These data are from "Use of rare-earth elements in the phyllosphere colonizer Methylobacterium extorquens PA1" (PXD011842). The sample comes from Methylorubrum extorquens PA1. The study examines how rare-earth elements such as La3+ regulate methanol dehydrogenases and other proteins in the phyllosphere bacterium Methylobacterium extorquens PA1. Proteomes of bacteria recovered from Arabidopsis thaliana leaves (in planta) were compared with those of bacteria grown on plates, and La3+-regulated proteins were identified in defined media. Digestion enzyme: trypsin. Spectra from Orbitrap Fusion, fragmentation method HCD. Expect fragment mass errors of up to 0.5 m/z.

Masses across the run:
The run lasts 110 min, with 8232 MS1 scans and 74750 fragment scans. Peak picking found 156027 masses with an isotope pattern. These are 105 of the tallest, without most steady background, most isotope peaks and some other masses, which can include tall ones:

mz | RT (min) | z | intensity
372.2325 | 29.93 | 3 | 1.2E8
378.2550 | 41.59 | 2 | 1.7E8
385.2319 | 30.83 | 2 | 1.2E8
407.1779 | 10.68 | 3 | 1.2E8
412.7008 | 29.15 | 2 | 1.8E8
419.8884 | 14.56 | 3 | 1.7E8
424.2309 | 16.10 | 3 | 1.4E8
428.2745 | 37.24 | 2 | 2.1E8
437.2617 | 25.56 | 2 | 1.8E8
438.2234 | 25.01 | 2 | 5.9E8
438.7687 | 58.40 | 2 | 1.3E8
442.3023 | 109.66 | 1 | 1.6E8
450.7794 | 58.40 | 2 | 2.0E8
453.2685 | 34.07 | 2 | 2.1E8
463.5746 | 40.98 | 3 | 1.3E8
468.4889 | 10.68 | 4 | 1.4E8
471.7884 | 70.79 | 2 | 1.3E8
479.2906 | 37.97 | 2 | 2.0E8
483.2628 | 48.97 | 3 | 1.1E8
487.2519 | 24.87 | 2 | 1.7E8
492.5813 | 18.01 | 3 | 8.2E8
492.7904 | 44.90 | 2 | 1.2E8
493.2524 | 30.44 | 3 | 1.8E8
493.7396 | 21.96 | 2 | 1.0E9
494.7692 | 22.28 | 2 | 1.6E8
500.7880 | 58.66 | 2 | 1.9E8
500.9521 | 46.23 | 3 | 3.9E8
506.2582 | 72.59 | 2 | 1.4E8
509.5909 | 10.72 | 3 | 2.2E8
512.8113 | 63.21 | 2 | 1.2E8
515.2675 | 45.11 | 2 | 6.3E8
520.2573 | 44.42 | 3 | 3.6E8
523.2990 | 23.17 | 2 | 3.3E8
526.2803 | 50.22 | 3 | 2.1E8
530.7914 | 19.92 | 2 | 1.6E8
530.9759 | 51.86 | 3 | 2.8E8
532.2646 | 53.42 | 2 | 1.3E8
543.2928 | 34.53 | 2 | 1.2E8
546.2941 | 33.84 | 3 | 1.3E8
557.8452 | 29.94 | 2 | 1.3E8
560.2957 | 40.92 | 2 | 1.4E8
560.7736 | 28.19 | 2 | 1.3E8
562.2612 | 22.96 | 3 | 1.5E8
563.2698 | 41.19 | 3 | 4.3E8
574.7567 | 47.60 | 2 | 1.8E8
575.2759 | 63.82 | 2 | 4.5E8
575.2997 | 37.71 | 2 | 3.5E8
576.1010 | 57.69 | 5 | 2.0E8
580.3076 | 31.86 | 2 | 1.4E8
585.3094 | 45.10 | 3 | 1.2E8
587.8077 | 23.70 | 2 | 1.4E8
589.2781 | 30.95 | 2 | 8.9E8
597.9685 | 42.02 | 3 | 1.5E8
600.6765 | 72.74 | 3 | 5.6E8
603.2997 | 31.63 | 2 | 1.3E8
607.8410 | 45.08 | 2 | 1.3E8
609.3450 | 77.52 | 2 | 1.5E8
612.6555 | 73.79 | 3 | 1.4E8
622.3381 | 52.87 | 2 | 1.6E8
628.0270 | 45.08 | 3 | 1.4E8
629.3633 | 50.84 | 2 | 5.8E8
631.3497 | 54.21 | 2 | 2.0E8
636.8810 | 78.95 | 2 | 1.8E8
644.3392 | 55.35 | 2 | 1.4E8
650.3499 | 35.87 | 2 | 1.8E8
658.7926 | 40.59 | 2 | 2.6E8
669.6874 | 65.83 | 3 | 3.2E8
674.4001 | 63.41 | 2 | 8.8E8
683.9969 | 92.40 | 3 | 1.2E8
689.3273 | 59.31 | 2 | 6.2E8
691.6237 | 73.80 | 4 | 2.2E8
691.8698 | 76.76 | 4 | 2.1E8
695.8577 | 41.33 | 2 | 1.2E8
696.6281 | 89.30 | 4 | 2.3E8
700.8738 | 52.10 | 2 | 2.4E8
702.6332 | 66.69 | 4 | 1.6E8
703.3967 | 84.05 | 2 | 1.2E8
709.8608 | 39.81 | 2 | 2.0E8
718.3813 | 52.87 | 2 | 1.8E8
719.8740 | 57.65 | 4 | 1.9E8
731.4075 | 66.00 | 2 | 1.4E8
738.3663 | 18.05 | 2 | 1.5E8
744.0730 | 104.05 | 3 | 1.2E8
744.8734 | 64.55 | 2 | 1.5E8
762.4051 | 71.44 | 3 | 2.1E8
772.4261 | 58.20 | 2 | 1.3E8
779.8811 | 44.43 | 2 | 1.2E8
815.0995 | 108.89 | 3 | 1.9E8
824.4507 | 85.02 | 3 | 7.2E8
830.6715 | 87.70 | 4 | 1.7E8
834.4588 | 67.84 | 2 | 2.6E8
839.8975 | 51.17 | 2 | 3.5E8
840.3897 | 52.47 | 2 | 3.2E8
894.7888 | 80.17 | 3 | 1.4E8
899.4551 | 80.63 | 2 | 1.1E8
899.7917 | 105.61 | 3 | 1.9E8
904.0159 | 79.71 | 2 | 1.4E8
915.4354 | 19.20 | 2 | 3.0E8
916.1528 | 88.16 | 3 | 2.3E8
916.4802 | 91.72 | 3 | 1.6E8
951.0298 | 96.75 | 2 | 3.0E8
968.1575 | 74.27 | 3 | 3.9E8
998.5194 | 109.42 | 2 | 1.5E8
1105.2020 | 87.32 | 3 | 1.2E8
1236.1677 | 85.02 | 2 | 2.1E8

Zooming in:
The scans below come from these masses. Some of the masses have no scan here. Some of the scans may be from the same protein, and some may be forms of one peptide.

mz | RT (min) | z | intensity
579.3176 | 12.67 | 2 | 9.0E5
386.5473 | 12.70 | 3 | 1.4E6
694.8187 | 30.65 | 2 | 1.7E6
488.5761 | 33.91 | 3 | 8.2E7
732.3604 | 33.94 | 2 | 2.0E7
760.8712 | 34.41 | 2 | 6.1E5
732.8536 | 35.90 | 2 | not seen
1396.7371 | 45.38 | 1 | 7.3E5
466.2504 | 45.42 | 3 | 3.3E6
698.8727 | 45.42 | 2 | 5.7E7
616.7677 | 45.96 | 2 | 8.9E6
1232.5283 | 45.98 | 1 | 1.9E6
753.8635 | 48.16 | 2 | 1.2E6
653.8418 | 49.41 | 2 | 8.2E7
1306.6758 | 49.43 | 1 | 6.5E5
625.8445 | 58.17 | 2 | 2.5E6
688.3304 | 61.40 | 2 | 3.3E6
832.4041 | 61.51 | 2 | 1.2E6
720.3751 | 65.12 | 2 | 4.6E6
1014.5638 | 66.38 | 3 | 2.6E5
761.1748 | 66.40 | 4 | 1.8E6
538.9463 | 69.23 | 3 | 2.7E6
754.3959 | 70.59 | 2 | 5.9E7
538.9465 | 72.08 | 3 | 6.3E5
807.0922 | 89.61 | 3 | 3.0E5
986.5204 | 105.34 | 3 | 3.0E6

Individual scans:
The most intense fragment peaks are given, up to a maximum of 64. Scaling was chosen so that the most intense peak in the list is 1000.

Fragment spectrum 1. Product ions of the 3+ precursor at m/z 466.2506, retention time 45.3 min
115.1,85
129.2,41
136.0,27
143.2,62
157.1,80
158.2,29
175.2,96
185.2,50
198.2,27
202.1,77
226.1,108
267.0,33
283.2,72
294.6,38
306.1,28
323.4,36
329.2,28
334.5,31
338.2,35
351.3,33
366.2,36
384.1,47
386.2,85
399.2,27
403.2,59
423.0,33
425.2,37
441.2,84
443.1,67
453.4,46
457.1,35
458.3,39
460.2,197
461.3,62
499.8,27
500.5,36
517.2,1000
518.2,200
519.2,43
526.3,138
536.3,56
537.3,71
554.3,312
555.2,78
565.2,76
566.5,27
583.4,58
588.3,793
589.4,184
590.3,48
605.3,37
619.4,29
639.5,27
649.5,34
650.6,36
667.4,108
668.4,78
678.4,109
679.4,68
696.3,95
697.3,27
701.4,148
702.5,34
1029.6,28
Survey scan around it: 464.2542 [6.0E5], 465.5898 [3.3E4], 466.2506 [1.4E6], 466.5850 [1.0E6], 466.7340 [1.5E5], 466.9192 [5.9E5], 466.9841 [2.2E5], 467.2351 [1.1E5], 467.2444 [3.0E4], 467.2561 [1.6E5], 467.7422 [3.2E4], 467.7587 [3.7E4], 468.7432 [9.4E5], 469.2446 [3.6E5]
Proposed sequence: AAPQGTGIIAGGPMR
Match confidence: near certain, 99%
From: Small ribosomal subunit protein uS5 (rpsE, A9W4S3, Methylorubrum extorquens)
Annotated peaks: y1 at 175.2, y2 at 306.1, y3 at 403.2, y4 at 460.2, y5 at 517.2, y6 at 588.3, y6^2 at 294.6, y7 at 701.4, y11 at 1029.6, b2 at 143.2, b5 at 425.2, b6 at 526.3, b7 at 583.4, b8 at 696.3, b10^2 at 441.2, y1-18 at 157.1, y3-17 at 386.2, b8-18 at 678.4, a2 at 115.1, y4 isotope at 461.3, y5 isotope at 518.2, y6 isotope at 589.4, b8 isotope at 697.3, y7 isotope at 702.5

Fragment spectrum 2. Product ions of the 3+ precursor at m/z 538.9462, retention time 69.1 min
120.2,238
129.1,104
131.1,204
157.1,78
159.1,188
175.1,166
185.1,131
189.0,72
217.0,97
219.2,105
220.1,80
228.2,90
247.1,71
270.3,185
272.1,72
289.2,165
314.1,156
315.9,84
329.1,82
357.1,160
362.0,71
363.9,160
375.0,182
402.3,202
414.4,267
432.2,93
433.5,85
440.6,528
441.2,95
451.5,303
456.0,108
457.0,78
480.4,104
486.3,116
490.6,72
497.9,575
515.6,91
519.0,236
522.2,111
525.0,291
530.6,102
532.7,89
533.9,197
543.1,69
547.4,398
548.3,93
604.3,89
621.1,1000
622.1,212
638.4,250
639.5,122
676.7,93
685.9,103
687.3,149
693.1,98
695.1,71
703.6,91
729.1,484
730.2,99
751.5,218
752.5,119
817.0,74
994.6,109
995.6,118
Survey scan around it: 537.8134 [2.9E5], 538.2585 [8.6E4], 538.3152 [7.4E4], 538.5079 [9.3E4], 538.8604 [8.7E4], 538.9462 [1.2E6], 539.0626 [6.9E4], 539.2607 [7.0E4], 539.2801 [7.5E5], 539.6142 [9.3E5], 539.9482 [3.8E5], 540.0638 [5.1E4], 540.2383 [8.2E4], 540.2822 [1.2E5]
Proposed sequence: (carb)-DSEFVDKLVHINR
Match confidence: very likely, 90%
From: Small ribosomal subunit protein uS5 (rpsE, A9W4S3, Methylorubrum extorquens)
Annotated peaks: y1 at 175.1, y2 at 289.2, y3 at 402.3, y4^2 at 270.3, y5 at 638.4, y6 at 751.5, y7^2 at 440.6, y8 at 994.6, y8^2 at 497.9, y9^2 at 547.4, y12^2 at 729.1, b1 at 159.1, b3 at 375.0, b4 at 522.2, y1-18 at 157.1, y2-17 at 272.1, y11-18^3 at 451.5, b3-18 at 357.1, a1 at 131.1, y10^2 or b5 at 621.1, imm(F) at 120.2, y5 isotope at 639.5, y6 isotope at 752.5

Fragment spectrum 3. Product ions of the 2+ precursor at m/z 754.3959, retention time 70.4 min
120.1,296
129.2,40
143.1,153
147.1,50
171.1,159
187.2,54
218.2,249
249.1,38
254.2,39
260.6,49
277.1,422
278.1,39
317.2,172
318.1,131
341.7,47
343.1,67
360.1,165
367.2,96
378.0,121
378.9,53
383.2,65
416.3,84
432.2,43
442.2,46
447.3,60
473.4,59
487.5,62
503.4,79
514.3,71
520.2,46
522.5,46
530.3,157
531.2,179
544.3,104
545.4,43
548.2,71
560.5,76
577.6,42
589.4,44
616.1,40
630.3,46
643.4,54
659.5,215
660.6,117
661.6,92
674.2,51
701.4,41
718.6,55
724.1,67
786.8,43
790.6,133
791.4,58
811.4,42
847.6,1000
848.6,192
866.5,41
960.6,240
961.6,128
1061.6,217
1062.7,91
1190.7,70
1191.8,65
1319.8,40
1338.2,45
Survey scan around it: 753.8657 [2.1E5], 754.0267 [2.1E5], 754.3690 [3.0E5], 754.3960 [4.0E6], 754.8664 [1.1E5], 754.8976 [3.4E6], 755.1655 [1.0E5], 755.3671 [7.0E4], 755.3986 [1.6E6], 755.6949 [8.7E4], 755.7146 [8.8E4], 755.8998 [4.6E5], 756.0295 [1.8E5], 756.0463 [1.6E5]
Proposed sequence: AVFETLGMQDVVAK
Match confidence: near certain, 99%
From: Small ribosomal subunit protein uS5 (rpsE, A9W4S3, Methylorubrum extorquens)
Annotated peaks: y1 at 147.1, y2 at 218.2, y3 at 317.2, y4 at 416.3, y6 at 659.5, y7 at 790.6, y8 at 847.6, y9 at 960.6, y10 at 1061.6, y11 at 1190.7, b2 at 171.1, b4 at 447.3, b5 at 548.2, b7 at 718.6, y1-18 at 129.2, y5-17 at 514.3, y12-18 at 1319.8, b5-18 at 530.3, b6-18 at 643.4, a2 at 143.1, a5 at 520.2, imm(F) at 120.1, y6 isotope at 660.6, y7 isotope at 791.4, y8 isotope at 848.6, y9 isotope at 961.6, y10 isotope at 1062.7

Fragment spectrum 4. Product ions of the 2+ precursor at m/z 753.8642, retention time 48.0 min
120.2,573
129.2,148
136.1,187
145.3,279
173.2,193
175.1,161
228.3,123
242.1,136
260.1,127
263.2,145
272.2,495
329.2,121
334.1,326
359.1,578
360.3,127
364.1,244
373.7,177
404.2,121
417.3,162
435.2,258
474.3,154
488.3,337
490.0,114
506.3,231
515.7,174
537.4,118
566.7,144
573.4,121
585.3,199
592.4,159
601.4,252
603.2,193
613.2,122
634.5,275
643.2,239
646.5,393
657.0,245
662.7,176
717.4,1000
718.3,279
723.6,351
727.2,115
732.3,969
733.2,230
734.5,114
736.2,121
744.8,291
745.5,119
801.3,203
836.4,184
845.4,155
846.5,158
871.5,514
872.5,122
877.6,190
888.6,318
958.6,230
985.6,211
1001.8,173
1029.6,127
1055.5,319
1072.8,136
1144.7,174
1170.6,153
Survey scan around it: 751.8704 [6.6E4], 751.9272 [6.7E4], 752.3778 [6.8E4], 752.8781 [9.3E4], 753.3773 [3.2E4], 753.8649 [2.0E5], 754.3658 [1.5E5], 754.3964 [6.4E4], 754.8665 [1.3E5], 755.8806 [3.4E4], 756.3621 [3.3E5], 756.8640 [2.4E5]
Proposed sequence: unassigned

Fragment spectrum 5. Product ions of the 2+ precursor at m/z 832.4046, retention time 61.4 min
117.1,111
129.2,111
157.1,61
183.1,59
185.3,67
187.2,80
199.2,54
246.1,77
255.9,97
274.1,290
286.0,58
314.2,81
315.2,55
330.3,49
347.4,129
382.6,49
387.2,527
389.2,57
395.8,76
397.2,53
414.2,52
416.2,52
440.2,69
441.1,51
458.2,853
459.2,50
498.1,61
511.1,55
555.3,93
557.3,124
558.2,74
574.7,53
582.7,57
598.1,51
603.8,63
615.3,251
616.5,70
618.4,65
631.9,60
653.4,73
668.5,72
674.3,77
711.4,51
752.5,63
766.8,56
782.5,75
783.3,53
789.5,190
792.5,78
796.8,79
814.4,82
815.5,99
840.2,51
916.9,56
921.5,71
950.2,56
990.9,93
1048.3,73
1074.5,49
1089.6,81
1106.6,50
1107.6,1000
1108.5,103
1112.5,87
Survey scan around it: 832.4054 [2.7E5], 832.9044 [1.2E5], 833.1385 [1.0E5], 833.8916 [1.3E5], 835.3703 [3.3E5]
Proposed sequence: not identified

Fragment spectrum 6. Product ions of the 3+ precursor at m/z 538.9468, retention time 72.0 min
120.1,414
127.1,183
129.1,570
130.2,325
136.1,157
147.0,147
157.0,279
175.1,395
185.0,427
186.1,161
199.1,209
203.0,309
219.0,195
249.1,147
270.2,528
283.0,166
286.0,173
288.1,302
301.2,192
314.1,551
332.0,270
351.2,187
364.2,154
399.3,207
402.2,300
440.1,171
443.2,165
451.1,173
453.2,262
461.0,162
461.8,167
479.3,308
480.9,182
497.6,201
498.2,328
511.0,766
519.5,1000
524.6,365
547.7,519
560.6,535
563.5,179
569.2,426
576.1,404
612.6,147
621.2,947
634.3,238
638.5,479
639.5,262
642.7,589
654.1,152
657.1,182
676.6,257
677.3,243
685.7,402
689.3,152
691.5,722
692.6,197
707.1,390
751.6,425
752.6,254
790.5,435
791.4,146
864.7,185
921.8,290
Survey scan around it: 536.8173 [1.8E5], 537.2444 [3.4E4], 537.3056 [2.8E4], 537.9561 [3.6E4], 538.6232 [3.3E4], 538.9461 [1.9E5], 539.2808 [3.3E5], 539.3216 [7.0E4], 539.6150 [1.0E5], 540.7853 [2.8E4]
Proposed sequence: DSEFVDK(carb)LVHINR
Match confidence: very likely, 85%
From: Small ribosomal subunit protein uS5 (rpsE, A9W4S3, Methylorubrum extorquens)
Annotated peaks: y5 at 638.5, y6 at 751.6, y7^2 at 461.8, y8^2 at 519.5, y9^2 at 569.2, y10^2 at 642.7, y11^2 at 707.1, b4 at 479.3, y1 or a2 at 175.1, imm(F) at 120.1, y5 isotope at 639.5, y6 isotope at 752.6

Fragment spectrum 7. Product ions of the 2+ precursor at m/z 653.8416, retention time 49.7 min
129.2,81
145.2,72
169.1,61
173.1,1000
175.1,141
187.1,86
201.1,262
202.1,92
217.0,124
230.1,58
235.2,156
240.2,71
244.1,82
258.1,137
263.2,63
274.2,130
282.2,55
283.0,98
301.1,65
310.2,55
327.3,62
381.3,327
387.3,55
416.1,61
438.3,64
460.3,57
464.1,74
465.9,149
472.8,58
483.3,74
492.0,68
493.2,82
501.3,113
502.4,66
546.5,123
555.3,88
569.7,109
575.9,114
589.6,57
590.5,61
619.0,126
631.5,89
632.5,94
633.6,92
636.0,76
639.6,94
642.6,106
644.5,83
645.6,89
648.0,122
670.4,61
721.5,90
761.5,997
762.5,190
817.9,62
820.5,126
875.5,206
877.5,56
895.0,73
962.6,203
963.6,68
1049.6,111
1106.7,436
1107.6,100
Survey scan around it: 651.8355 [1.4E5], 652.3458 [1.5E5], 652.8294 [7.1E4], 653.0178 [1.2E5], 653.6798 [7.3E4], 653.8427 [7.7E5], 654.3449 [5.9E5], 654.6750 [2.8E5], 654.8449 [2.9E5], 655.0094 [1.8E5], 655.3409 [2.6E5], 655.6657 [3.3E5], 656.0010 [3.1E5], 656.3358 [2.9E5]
Proposed sequence: SLGSSNPYNLVR
Match confidence: near certain, 99%
From: Small ribosomal subunit protein uS5 (rpsE, A9W4S3, Methylorubrum extorquens)
Annotated peaks: y1 at 175.1, y2 at 274.2, y3 at 387.3, y4 at 501.3, y6 at 761.5, y6^2 at 381.3, y7 at 875.5, y7^2 at 438.3, y8 at 962.6, y9 at 1049.6, y10 at 1106.7, b2 at 201.1, b3 at 258.1, y4-18 at 483.3, b3-18 at 240.2, b4-18 at 327.3, a2 at 173.1, a3 at 230.1, y6 isotope at 762.5, y8 isotope at 963.6, y10 isotope at 1107.6

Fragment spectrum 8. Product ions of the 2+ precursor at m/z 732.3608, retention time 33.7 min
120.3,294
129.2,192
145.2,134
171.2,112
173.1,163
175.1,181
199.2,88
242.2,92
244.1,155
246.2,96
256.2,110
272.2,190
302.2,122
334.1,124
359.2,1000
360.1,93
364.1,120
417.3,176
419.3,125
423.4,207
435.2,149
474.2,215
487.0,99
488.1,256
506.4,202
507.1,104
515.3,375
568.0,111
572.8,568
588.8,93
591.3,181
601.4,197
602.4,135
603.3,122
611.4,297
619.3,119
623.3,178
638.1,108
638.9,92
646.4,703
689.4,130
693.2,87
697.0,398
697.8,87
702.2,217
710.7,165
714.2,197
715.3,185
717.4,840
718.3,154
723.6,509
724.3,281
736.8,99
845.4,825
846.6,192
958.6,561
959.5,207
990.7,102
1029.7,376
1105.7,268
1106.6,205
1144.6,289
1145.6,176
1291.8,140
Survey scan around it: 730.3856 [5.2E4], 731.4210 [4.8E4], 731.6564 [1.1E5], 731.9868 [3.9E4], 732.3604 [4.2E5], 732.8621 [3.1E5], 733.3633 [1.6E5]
Proposed sequence: ATFDALKNEDSPR
Match confidence: near certain, 99%
From: Small ribosomal subunit protein uS5 (rpsE, A9W4S3, Methylorubrum extorquens)
Annotated peaks: y1 at 175.1, y2 at 272.2, y3 at 359.2, y4 at 474.2, y6 at 717.4, y7 at 845.4, y7^2 at 423.4, y8 at 958.6, y9 at 1029.7, y9^2 at 515.3, y10 at 1144.6, y10^2 at 572.8, y11 at 1291.8, y11^2 at 646.4, y12^2 at 697.0, b2 at 173.1, b4 at 435.2, b5 at 506.4, b6 at 619.3, b9 at 990.7, b10 at 1105.7, b3-18 at 302.2, b4-18 at 417.3, b6-18 at 601.4, a2 at 145.2, p-18^2 at 723.6, imm(F) at 120.3, y3 isotope at 360.1, y6 isotope at 718.3, y7 isotope at 846.6, y8 isotope at 959.5, b10 isotope at 1106.6, y10 isotope at 1145.6

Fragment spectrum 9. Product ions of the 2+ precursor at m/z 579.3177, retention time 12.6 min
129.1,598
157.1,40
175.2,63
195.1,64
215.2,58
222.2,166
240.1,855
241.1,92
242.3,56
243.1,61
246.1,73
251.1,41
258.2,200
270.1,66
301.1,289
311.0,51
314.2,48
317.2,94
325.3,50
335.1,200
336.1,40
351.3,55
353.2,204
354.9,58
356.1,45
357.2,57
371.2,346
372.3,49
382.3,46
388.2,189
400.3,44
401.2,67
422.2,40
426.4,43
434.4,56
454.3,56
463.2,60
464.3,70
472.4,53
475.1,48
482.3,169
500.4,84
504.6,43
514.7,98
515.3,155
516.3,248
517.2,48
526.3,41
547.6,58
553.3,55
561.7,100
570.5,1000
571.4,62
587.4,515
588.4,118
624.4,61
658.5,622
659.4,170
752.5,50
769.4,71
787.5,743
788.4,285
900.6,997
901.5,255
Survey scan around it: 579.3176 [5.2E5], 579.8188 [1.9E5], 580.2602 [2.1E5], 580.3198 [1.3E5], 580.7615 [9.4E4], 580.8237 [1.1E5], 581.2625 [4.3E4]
Proposed sequence: EKLEAAQAAAR
Match confidence: near certain, 99%
From: dTTP/UTP pyrophosphatase (BK022_13555, A0A1S1P5B2, Methylorubrum extorquens)
Annotated peaks: y1 at 175.2, y2 at 246.1, y3 at 317.2, y4 at 388.2, y5 at 516.3, y6 at 587.4, y7 at 658.5, y8 at 787.5, y9 at 900.6, b2 at 258.2, b3 at 371.2, b4 at 500.4, y1-18 at 157.1, y8-18 at 769.4, b2-18 at 240.1, b3-18 at 353.2, b4-18 at 482.3, b5-18 at 553.3, b6-18 at 624.4, a4 at 472.4, p-18^2 at 570.5, b3 isotope at 372.3, y5 isotope at 517.2, y6 isotope at 588.4, y7 isotope at 659.4, y8 isotope at 788.4, y9 isotope at 901.5

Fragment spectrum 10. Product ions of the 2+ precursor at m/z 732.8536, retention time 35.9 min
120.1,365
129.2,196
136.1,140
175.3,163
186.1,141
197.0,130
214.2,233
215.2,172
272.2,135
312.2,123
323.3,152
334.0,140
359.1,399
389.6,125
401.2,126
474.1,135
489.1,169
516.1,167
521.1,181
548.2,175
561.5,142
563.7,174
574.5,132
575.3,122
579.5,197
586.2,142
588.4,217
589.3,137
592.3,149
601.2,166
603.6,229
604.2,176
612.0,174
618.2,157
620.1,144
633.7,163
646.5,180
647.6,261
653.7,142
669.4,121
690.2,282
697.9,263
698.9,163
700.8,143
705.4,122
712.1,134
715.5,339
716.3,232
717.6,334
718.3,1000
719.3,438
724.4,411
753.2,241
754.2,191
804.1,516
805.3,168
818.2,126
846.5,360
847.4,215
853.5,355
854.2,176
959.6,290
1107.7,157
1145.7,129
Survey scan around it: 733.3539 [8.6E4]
Relative to scan 8, this peptide measures about 0.99 Da heavier. Recurring here: scan 8's y1, y2, y3 and y4.
Proposed sequence: ATFDALKN(deam)EDSPR
Match confidence: very likely, 90%
From: Small ribosomal subunit protein uS5 (rpsE, A9W4S3, Methylorubrum extorquens)
Annotated peaks: y1 at 175.3, y2 at 272.2, y3 at 359.1, y4 at 474.1, y6 at 718.3, y7 at 846.5, y8 at 959.6, y9^2 at 516.1, y10 at 1145.7, y5-17 at 586.2, imm(F) at 120.1, y6 isotope at 719.3, y7 isotope at 847.4

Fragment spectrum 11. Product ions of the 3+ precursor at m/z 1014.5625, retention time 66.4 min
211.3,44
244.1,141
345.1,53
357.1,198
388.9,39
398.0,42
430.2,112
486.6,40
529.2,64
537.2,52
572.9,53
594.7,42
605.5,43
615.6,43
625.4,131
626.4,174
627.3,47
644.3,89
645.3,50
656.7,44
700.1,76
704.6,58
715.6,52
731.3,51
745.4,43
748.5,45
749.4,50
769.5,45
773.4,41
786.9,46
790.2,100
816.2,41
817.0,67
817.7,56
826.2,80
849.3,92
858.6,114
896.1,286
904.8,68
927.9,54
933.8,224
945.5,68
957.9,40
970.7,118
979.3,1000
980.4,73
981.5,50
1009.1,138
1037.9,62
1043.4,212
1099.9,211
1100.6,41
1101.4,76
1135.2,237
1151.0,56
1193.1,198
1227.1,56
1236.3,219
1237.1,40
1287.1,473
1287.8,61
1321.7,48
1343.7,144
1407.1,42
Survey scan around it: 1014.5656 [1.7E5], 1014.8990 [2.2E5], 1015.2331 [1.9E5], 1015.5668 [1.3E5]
Proposed sequence: NELLTSDALKPQVSGGPARPPLVLASASPR
Match confidence: very likely, 90%
From: dTTP/UTP pyrophosphatase (BK022_13555, A0A1S1P5B2, Methylorubrum extorquens)
Annotated peaks: y4 at 430.2, y17^2 at 817.0, y20^2 at 979.3, y21^2 at 1043.4, y22^2 at 1099.9, y23^2 at 1135.2, y24^2 at 1193.1, y25^2 at 1236.3, y26^2 at 1287.1, y27^2 at 1343.7, y27^3 at 896.1, y28^3 at 933.8, b2 at 244.1, b3 at 357.1, b8-18 at 826.2

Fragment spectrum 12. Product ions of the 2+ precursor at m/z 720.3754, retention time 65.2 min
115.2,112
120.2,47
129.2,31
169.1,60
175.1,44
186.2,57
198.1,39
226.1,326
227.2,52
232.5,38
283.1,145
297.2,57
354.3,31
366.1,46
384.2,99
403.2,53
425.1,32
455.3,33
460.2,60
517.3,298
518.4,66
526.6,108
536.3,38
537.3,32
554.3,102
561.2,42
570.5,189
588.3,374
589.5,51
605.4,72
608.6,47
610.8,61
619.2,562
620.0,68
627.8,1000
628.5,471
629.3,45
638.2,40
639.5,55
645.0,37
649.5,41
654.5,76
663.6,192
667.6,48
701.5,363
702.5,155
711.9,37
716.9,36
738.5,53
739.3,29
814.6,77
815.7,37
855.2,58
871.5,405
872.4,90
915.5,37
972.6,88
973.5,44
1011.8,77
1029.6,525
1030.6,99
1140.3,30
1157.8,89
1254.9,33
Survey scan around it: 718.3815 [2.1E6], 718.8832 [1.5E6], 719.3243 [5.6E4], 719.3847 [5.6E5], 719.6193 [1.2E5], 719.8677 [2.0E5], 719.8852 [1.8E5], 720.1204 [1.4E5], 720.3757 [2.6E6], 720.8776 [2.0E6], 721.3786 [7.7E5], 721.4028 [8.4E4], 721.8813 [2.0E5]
Relative to scan 1, the neutral mass is about 43.01 Da heavier. Recurring here: that scan's y1, y3, y4, y5, y6, y7 and y11. Moved by the same mass: scan 1's b2 to 186.2.
Proposed sequence: (carb)-AAPQGTGIIAGGPMR
Match confidence: very likely, 85%
From: Small ribosomal subunit protein uS5 (rpsE, A9W4S3, Methylorubrum extorquens)
Annotated peaks: y1 at 175.1, y3 at 403.2, y4 at 460.2, y5 at 517.3, y6 at 588.3, y7 at 701.5, y8 at 814.6, y9 at 871.5, y10 at 972.6, y11 at 1029.6, y12 at 1157.8, y13^2 at 627.8, y14^2 at 663.6, b1 at 115.2, b2 at 186.2, b3 at 283.1, b2-17 at 169.1, y12-18^2 or y6-18 at 570.5, y5 isotope at 518.4, y6 isotope at 589.5, y7 isotope at 702.5, y8 isotope at 815.7, y9 isotope at 872.4, y10 isotope at 973.5, y11 isotope at 1030.6

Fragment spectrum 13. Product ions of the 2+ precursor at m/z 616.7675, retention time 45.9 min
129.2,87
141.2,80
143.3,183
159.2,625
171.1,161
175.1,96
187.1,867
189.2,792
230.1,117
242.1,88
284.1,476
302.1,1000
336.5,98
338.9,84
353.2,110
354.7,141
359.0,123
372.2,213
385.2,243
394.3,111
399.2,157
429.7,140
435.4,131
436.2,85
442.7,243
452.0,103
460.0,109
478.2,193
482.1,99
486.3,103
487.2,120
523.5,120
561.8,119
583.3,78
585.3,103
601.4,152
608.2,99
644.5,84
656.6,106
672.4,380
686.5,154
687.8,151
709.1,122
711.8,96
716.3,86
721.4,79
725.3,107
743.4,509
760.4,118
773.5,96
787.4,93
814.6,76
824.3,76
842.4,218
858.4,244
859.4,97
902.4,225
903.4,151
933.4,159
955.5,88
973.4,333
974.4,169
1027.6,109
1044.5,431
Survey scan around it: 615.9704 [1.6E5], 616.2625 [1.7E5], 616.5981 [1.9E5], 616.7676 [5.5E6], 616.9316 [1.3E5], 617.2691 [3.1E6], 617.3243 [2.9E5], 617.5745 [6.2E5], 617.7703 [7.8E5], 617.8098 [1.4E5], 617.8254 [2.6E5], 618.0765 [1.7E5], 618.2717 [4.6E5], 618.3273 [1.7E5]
Proposed sequence: DADPADTSEAAVA
Match confidence: near certain, 99%
From: Small ribosomal subunit protein uS5 (rpsE, A9W4S3, Methylorubrum extorquens)
Annotated peaks: y2 at 189.2, b2 at 187.1, b3 at 302.1, b4 at 399.2, b6 at 585.3, b8 at 773.5, b9 at 902.4, b10 at 973.4, b11 at 1044.5, y2-18 at 171.1, y3-18 at 242.1, b3-18 at 284.1, b10-18 at 955.5, a2 at 159.2, b9 isotope at 903.4, b10 isotope at 974.4

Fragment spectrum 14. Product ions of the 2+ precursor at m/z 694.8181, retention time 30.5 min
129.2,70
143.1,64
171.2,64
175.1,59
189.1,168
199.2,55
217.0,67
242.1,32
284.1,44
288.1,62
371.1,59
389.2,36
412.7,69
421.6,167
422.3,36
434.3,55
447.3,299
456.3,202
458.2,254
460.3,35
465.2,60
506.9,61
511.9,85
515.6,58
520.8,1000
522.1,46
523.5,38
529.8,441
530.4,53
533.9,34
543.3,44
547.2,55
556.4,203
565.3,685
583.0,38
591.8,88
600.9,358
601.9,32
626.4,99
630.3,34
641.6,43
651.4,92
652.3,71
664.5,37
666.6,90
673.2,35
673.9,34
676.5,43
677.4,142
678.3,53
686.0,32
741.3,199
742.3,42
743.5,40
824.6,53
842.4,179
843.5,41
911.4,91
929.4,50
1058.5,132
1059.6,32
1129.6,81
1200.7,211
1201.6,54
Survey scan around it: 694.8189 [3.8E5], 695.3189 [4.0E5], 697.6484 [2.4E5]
Relative to scan 13, this peptide measures about 156.10 Da heavier. The peaks in common include that scan's y2. Shifted by that mass: scan 13's b3 to 458.2 (b4 here), b6 to 741.3 (b7 here), b8 to 929.4 (b9 here), b9 to 1058.5 (b10 here), b10 to 1129.6 (b11 here).
Proposed sequence: RDADPADTSEAAVA
Match confidence: near certain, 99%
From: Small ribosomal subunit protein uS5 (rpsE, A9W4S3, Methylorubrum extorquens)
Annotated peaks: y2 at 189.1, y5 at 460.3, y6 at 547.2, b4 at 458.2, b6 at 626.4, b7 at 741.3, b8 at 842.4, b8^2 at 421.6, b9 at 929.4, b10 at 1058.5, b10^2 at 529.8, b11 at 1129.6, b11^2 at 565.3, b12 at 1200.7, b12^2 at 600.9, y2-18 at 171.2, y3-18 at 242.1, y7-18 at 630.3, b9-18 at 911.4, b9-18^2 at 456.3, b10-18^2 at 520.8, b11-18^2 at 556.4, b12-18^2 at 591.8, a1 at 129.2, p-18^2 at 686.0, b7 isotope at 742.3, b8 isotope at 843.5, b10 isotope at 1059.6, b12 isotope at 1201.6

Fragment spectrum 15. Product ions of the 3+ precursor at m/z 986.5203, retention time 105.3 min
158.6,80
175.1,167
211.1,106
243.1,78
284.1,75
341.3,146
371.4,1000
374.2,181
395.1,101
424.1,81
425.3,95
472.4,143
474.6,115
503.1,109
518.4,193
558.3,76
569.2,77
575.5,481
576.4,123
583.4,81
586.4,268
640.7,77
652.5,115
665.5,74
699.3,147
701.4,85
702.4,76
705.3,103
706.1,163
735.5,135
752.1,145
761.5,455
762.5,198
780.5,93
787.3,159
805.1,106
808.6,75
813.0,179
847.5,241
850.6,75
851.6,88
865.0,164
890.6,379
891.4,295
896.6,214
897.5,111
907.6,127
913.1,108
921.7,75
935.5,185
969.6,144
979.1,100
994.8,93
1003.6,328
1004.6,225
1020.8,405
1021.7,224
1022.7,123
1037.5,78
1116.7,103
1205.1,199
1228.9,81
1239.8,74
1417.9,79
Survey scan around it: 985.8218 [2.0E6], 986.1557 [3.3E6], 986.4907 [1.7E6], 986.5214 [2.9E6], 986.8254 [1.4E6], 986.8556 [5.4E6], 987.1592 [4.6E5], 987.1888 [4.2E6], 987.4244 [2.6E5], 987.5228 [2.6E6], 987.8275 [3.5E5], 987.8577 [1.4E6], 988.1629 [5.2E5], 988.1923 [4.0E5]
Proposed sequence: LVGSHSAVVGLPLYETMSLLEGEGFPVR
Match confidence: very likely, 90%
From: dTTP/UTP pyrophosphatase (BK022_13555, A0A1S1P5B2, Methylorubrum extorquens)
Annotated peaks: y1 at 175.1, y3 at 371.4, y4 at 518.4, y5 at 575.5, y7 at 761.5, y8 at 890.6, y9 at 1003.6, y10 at 1116.7, y17^2 at 969.6, b7 at 652.5, b9 at 850.6, b10 at 907.6, b11 at 1020.8, y13-18 at 1417.9, y5 isotope at 576.4, y7 isotope at 762.5, y9 isotope at 1004.6, b11 isotope at 1021.7

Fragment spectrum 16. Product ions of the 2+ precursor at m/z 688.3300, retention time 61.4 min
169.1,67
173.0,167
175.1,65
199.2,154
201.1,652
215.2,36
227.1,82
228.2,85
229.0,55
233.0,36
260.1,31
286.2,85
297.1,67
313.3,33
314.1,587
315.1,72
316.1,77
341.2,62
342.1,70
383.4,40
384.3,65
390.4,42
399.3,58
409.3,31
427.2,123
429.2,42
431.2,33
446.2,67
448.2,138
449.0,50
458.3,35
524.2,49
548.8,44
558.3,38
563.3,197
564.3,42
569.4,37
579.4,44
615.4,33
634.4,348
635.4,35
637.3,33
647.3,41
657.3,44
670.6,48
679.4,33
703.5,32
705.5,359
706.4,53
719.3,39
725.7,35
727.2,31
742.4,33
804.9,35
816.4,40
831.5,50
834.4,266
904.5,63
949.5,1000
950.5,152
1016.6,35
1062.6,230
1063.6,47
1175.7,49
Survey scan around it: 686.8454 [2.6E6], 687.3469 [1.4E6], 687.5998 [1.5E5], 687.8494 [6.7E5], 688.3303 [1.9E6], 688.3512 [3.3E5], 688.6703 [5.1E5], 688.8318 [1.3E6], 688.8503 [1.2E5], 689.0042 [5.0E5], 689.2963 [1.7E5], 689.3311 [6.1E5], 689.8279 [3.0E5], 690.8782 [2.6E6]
Proposed sequence: AELIDEAADC(cam)LR
Match confidence: near certain, 99%
From: dTTP/UTP pyrophosphatase (BK022_13555, A0A1S1P5B2, Methylorubrum extorquens)
Annotated peaks: y1 at 175.1, y3 at 448.2, y4 at 563.3, y5 at 634.4, y6 at 705.5, y7 at 834.4, y8 at 949.5, y9 at 1062.6, y10 at 1175.7, b2 at 201.1, b3 at 314.1, b4 at 427.2, b7 at 742.4, y3-17 at 431.2, y7-18 at 816.4, b4-18 at 409.3, b5-18 at 524.2, a2 at 173.0, a3 at 286.2, a4 at 399.3, y3 isotope at 449.0, y4 isotope at 564.3, y5 isotope at 635.4, y6 isotope at 706.4, y8 isotope at 950.5, y9 isotope at 1063.6

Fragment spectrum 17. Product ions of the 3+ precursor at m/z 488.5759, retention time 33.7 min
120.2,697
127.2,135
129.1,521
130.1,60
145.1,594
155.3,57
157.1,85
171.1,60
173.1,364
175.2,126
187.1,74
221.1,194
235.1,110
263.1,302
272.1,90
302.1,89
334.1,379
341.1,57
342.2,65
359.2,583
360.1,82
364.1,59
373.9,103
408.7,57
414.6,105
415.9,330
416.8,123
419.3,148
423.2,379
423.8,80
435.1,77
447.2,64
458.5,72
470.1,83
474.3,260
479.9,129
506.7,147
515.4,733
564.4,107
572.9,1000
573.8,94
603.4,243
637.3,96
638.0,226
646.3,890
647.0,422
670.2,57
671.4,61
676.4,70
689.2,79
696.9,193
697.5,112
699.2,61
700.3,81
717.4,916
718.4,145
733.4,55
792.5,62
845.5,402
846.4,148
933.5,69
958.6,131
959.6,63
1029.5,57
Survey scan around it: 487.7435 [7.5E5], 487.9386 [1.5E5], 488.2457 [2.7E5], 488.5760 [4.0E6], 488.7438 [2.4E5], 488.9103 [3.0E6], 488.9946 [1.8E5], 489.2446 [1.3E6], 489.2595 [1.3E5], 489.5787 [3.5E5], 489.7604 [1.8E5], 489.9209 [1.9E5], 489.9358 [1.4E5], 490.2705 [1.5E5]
Same neutral mass as scan 8, at another charge and at about the same time. The peaks in common include that scan's y7, y7^2, y8, y9, y9^2, y10^2, y11^2 and y12^2.
Proposed sequence: ATFDALKNEDSPR
Match confidence: near certain, 99%
From: Small ribosomal subunit protein uS5 (rpsE, A9W4S3, Methylorubrum extorquens)
Annotated peaks: y1 at 175.2, y2 at 272.1, y4 at 474.3, y5 at 603.4, y6 at 717.4, y7 at 845.5, y7^2 at 423.2, y8 at 958.6, y8^2 at 479.9, y9 at 1029.5, y9^2 at 515.4, y10^2 at 572.9, y11^2 at 646.3, y12^2 at 696.9, b2 at 173.1, b4 at 435.1, y1-18 at 157.1, y3-18 at 341.1, y3-17 at 342.2, y6-17 at 700.3, b2-18 at 155.3, a2 at 145.1, y3 or y6^2 at 359.2, imm(F) at 120.2, y6 isotope at 718.4, y7 isotope at 846.4, y8 isotope at 959.6

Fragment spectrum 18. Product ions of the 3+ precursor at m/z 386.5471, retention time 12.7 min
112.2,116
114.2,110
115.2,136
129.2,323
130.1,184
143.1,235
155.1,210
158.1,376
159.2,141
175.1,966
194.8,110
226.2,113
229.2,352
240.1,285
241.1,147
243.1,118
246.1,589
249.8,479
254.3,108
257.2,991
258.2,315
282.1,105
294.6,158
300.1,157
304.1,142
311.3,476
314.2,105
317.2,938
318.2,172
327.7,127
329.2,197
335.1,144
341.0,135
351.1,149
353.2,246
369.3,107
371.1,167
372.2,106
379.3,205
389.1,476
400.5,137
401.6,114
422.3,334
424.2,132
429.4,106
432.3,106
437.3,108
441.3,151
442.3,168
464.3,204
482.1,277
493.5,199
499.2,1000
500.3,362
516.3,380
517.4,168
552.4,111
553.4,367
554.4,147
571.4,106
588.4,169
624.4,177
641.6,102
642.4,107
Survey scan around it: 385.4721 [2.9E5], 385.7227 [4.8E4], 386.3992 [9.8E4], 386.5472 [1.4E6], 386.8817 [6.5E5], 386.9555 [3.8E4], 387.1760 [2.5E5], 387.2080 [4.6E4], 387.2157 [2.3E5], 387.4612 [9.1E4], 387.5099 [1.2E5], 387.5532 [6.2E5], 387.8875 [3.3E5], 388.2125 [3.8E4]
The same neutral mass as scan 9, in a different charge state and at about the same time. Recurring here: scan 9's y1, y2, y3 and y5.
Proposed sequence: EKLEAAQAAAR
Match confidence: near certain, 99%
From: dTTP/UTP pyrophosphatase (BK022_13555, A0A1S1P5B2, Methylorubrum extorquens)
Annotated peaks: y1 at 175.1, y2 at 246.1, y3 at 317.2, y5 at 516.3, b5 at 571.4, b6 at 642.4, b3-18 at 353.2, y5 isotope at 517.4

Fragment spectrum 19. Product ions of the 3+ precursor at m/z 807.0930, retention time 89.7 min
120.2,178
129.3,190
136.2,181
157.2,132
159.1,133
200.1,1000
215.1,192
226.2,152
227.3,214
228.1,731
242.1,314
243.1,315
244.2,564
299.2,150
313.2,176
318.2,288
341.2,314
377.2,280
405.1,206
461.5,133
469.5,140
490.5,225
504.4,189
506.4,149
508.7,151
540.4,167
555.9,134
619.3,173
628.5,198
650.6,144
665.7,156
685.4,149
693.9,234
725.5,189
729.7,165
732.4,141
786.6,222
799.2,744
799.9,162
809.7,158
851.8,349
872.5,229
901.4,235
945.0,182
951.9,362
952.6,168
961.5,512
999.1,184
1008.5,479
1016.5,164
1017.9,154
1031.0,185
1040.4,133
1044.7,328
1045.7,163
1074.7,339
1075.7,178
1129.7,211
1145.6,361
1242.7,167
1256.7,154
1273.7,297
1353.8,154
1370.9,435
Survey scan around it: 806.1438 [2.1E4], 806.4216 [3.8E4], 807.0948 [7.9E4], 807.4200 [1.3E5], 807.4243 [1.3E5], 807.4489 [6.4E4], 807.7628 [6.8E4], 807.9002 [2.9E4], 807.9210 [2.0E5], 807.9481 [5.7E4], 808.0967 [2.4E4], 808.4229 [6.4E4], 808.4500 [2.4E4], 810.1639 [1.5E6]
Proposed sequence: LAGYLTVEDGAATLTAFTAHAVAR
Match confidence: very likely, 90%
From: Anhydro-N-acetylmuramic acid kinase (anmK, A0A1S1P6V3, Methylorubrum extorquens)
Annotated peaks: y7 at 725.5, y8 at 872.5, y10 at 1044.7, y13^2 at 665.7, y15^2 at 729.7, y17^2 at 851.8, y18^2 at 901.4, y19^2 at 951.9, y20^2 at 1008.5, b3 at 242.1, b4 at 405.1, b6 at 619.3, y2-18 at 228.1, y20-18^2 at 999.1, a4 at 377.2, a2 or y1-18 at 157.2, imm(F) at 120.2, imm(Y) at 136.2, y10 isotope at 1045.7

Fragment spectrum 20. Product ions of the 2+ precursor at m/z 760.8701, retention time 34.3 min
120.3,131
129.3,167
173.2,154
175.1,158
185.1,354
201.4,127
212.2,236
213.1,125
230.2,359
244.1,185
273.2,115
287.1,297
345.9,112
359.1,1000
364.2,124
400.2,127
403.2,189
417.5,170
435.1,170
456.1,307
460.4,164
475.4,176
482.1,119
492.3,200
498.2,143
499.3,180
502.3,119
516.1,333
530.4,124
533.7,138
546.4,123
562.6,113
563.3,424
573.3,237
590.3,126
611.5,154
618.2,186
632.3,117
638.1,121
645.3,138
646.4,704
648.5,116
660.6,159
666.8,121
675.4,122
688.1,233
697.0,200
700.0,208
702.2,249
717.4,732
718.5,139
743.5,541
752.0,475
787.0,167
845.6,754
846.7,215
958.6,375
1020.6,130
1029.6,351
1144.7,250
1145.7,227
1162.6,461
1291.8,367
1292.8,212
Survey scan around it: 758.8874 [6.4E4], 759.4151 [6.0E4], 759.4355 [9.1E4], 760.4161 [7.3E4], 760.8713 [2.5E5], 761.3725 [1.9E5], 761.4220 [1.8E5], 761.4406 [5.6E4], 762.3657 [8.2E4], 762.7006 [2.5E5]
Compared with scan 8, the neutral mass is about 57.02 Da heavier. The peaks in common include that scan's y6, y7, y8, y9, y10, y11, y11^2 and y12^2. Shifted by that mass: that scan's b2 to 230.2, b4 to 492.3, b5 to 563.3, b10 to 1162.6.
Proposed sequence: (cam)-ATFDALKNEDSPR
Match confidence: likely, 75%
From: Small ribosomal subunit protein uS5 (rpsE, A9W4S3, Methylorubrum extorquens), if the peptide is right
Annotated peaks: y1 at 175.1, y6 at 717.4, y7 at 845.6, y8 at 958.6, y9 at 1029.6, y10 at 1144.7, y11 at 1291.8, y11^2 at 646.4, y12^2 at 697.0, b1 at 129.3, b2 at 230.2, b4 at 492.3, b5 at 563.3, b10 at 1162.6, b2-18 at 212.2, p-18^2 at 752.0, imm(F) at 120.3, y6 isotope at 718.5, y7 isotope at 846.7, y10 isotope at 1145.7, y11 isotope at 1292.8

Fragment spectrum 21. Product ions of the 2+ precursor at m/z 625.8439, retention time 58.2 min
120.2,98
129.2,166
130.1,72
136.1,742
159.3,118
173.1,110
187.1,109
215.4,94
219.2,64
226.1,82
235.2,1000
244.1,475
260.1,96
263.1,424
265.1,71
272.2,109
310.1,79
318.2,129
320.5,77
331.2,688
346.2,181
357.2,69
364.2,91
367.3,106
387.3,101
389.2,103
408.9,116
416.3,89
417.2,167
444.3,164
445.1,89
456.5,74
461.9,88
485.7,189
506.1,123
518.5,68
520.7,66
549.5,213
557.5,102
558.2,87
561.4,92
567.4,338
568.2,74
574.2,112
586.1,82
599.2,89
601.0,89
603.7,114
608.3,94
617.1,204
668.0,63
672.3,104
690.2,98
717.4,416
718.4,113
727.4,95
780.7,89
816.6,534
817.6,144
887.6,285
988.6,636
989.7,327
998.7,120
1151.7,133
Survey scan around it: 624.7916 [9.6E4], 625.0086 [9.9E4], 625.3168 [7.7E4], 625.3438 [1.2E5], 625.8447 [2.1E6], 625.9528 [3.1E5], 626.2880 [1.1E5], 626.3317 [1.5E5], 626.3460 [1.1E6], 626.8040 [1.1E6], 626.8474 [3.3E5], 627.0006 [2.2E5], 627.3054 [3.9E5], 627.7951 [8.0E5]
Proposed sequence: VYTAVC(cam)ILSPK
Match confidence: near certain, 99%
From: dTTP/UTP pyrophosphatase (BK022_13555, A0A1S1P5B2, Methylorubrum extorquens)
Annotated peaks: y2 at 244.1, y3 at 331.2, y4 at 444.3, y5 at 557.5, y6 at 717.4, y7 at 816.6, y7^2 at 408.9, y8 at 887.6, y9 at 988.6, y10 at 1151.7, b2 at 263.1, b3 at 364.2, y1-18 at 129.2, y2-18 at 226.1, y10-18^2 at 567.4, b3-18 at 346.2, b4-18 at 417.2, a2 at 235.2, p-18^2 at 617.1, imm(Y) at 136.1, y6 isotope at 718.4, y7 isotope at 817.6, y9 isotope at 989.7

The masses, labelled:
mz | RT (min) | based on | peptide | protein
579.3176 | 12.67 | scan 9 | EKLEAAQAAAR | dTTP/UTP pyrophosphatase (A0A1S1P5B2)
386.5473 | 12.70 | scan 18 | EKLEAAQAAAR | dTTP/UTP pyrophosphatase (A0A1S1P5B2)
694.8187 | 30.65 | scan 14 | RDADPADTSEAAVA | rpsE
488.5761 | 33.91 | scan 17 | ATFDALKNEDSPR | rpsE
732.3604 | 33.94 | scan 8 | ATFDALKNEDSPR | rpsE
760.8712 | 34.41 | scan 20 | (cam)-ATFDALKNEDSPR (uncertain) | rpsE, if the peptide is right
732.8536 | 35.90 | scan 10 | ATFDALKN(deam)EDSPR | rpsE
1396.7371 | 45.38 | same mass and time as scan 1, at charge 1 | AAPQGTGIIAGGPMR | rpsE
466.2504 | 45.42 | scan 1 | AAPQGTGIIAGGPMR | rpsE
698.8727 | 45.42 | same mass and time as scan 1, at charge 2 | AAPQGTGIIAGGPMR | rpsE
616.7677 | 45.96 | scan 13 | DADPADTSEAAVA | rpsE
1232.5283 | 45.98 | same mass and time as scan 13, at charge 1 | DADPADTSEAAVA | rpsE
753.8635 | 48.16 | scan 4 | unknown | -
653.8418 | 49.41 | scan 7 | SLGSSNPYNLVR | rpsE
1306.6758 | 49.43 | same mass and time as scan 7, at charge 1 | SLGSSNPYNLVR | rpsE
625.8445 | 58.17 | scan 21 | VYTAVC(cam)ILSPK | dTTP/UTP pyrophosphatase (A0A1S1P5B2)
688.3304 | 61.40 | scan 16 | AELIDEAADC(cam)LR | dTTP/UTP pyrophosphatase (A0A1S1P5B2)
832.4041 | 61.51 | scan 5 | unknown | -
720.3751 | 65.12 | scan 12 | (carb)-AAPQGTGIIAGGPMR | rpsE
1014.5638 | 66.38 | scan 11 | NELLTSDALKPQVSGGPARPPLVLASASPR | dTTP/UTP pyrophosphatase (A0A1S1P5B2)
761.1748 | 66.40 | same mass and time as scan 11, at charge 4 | NELLTSDALKPQVSGGPARPPLVLASASPR | dTTP/UTP pyrophosphatase (A0A1S1P5B2)
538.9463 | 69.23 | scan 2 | (carb)-DSEFVDKLVHINR | rpsE
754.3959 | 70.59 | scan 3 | AVFETLGMQDVVAK | rpsE
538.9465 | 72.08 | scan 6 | DSEFVDK(carb)LVHINR | rpsE
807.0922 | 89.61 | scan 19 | LAGYLTVEDGAATLTAFTAHAVAR | anmK
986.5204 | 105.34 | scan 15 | LVGSHSAVVGLPLYETMSLLEGEGFPVR | dTTP/UTP pyrophosphatase (A0A1S1P5B2)

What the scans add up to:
- Scans 1, 2, 3, 6, 7, 8, 10, 12, 13, 14 and 17: 7 peptides of Small ribosomal subunit protein uS5 (rpsE, A9W4S3, Methylorubrum extorquens). These scans cover residues 17-29, 108-161 and 179-192 of its 192 residues. Scan 20 may belong here too.
- Scans 9, 11, 15, 16, 18 and 21: 5 peptides of dTTP/UTP pyrophosphatase (BK022_13555, A0A1S1P5B2, Methylorubrum extorquens). These scans cover residues 2-31, 71-81, 108-119, 128-138 and 189-216 of its 223 residues.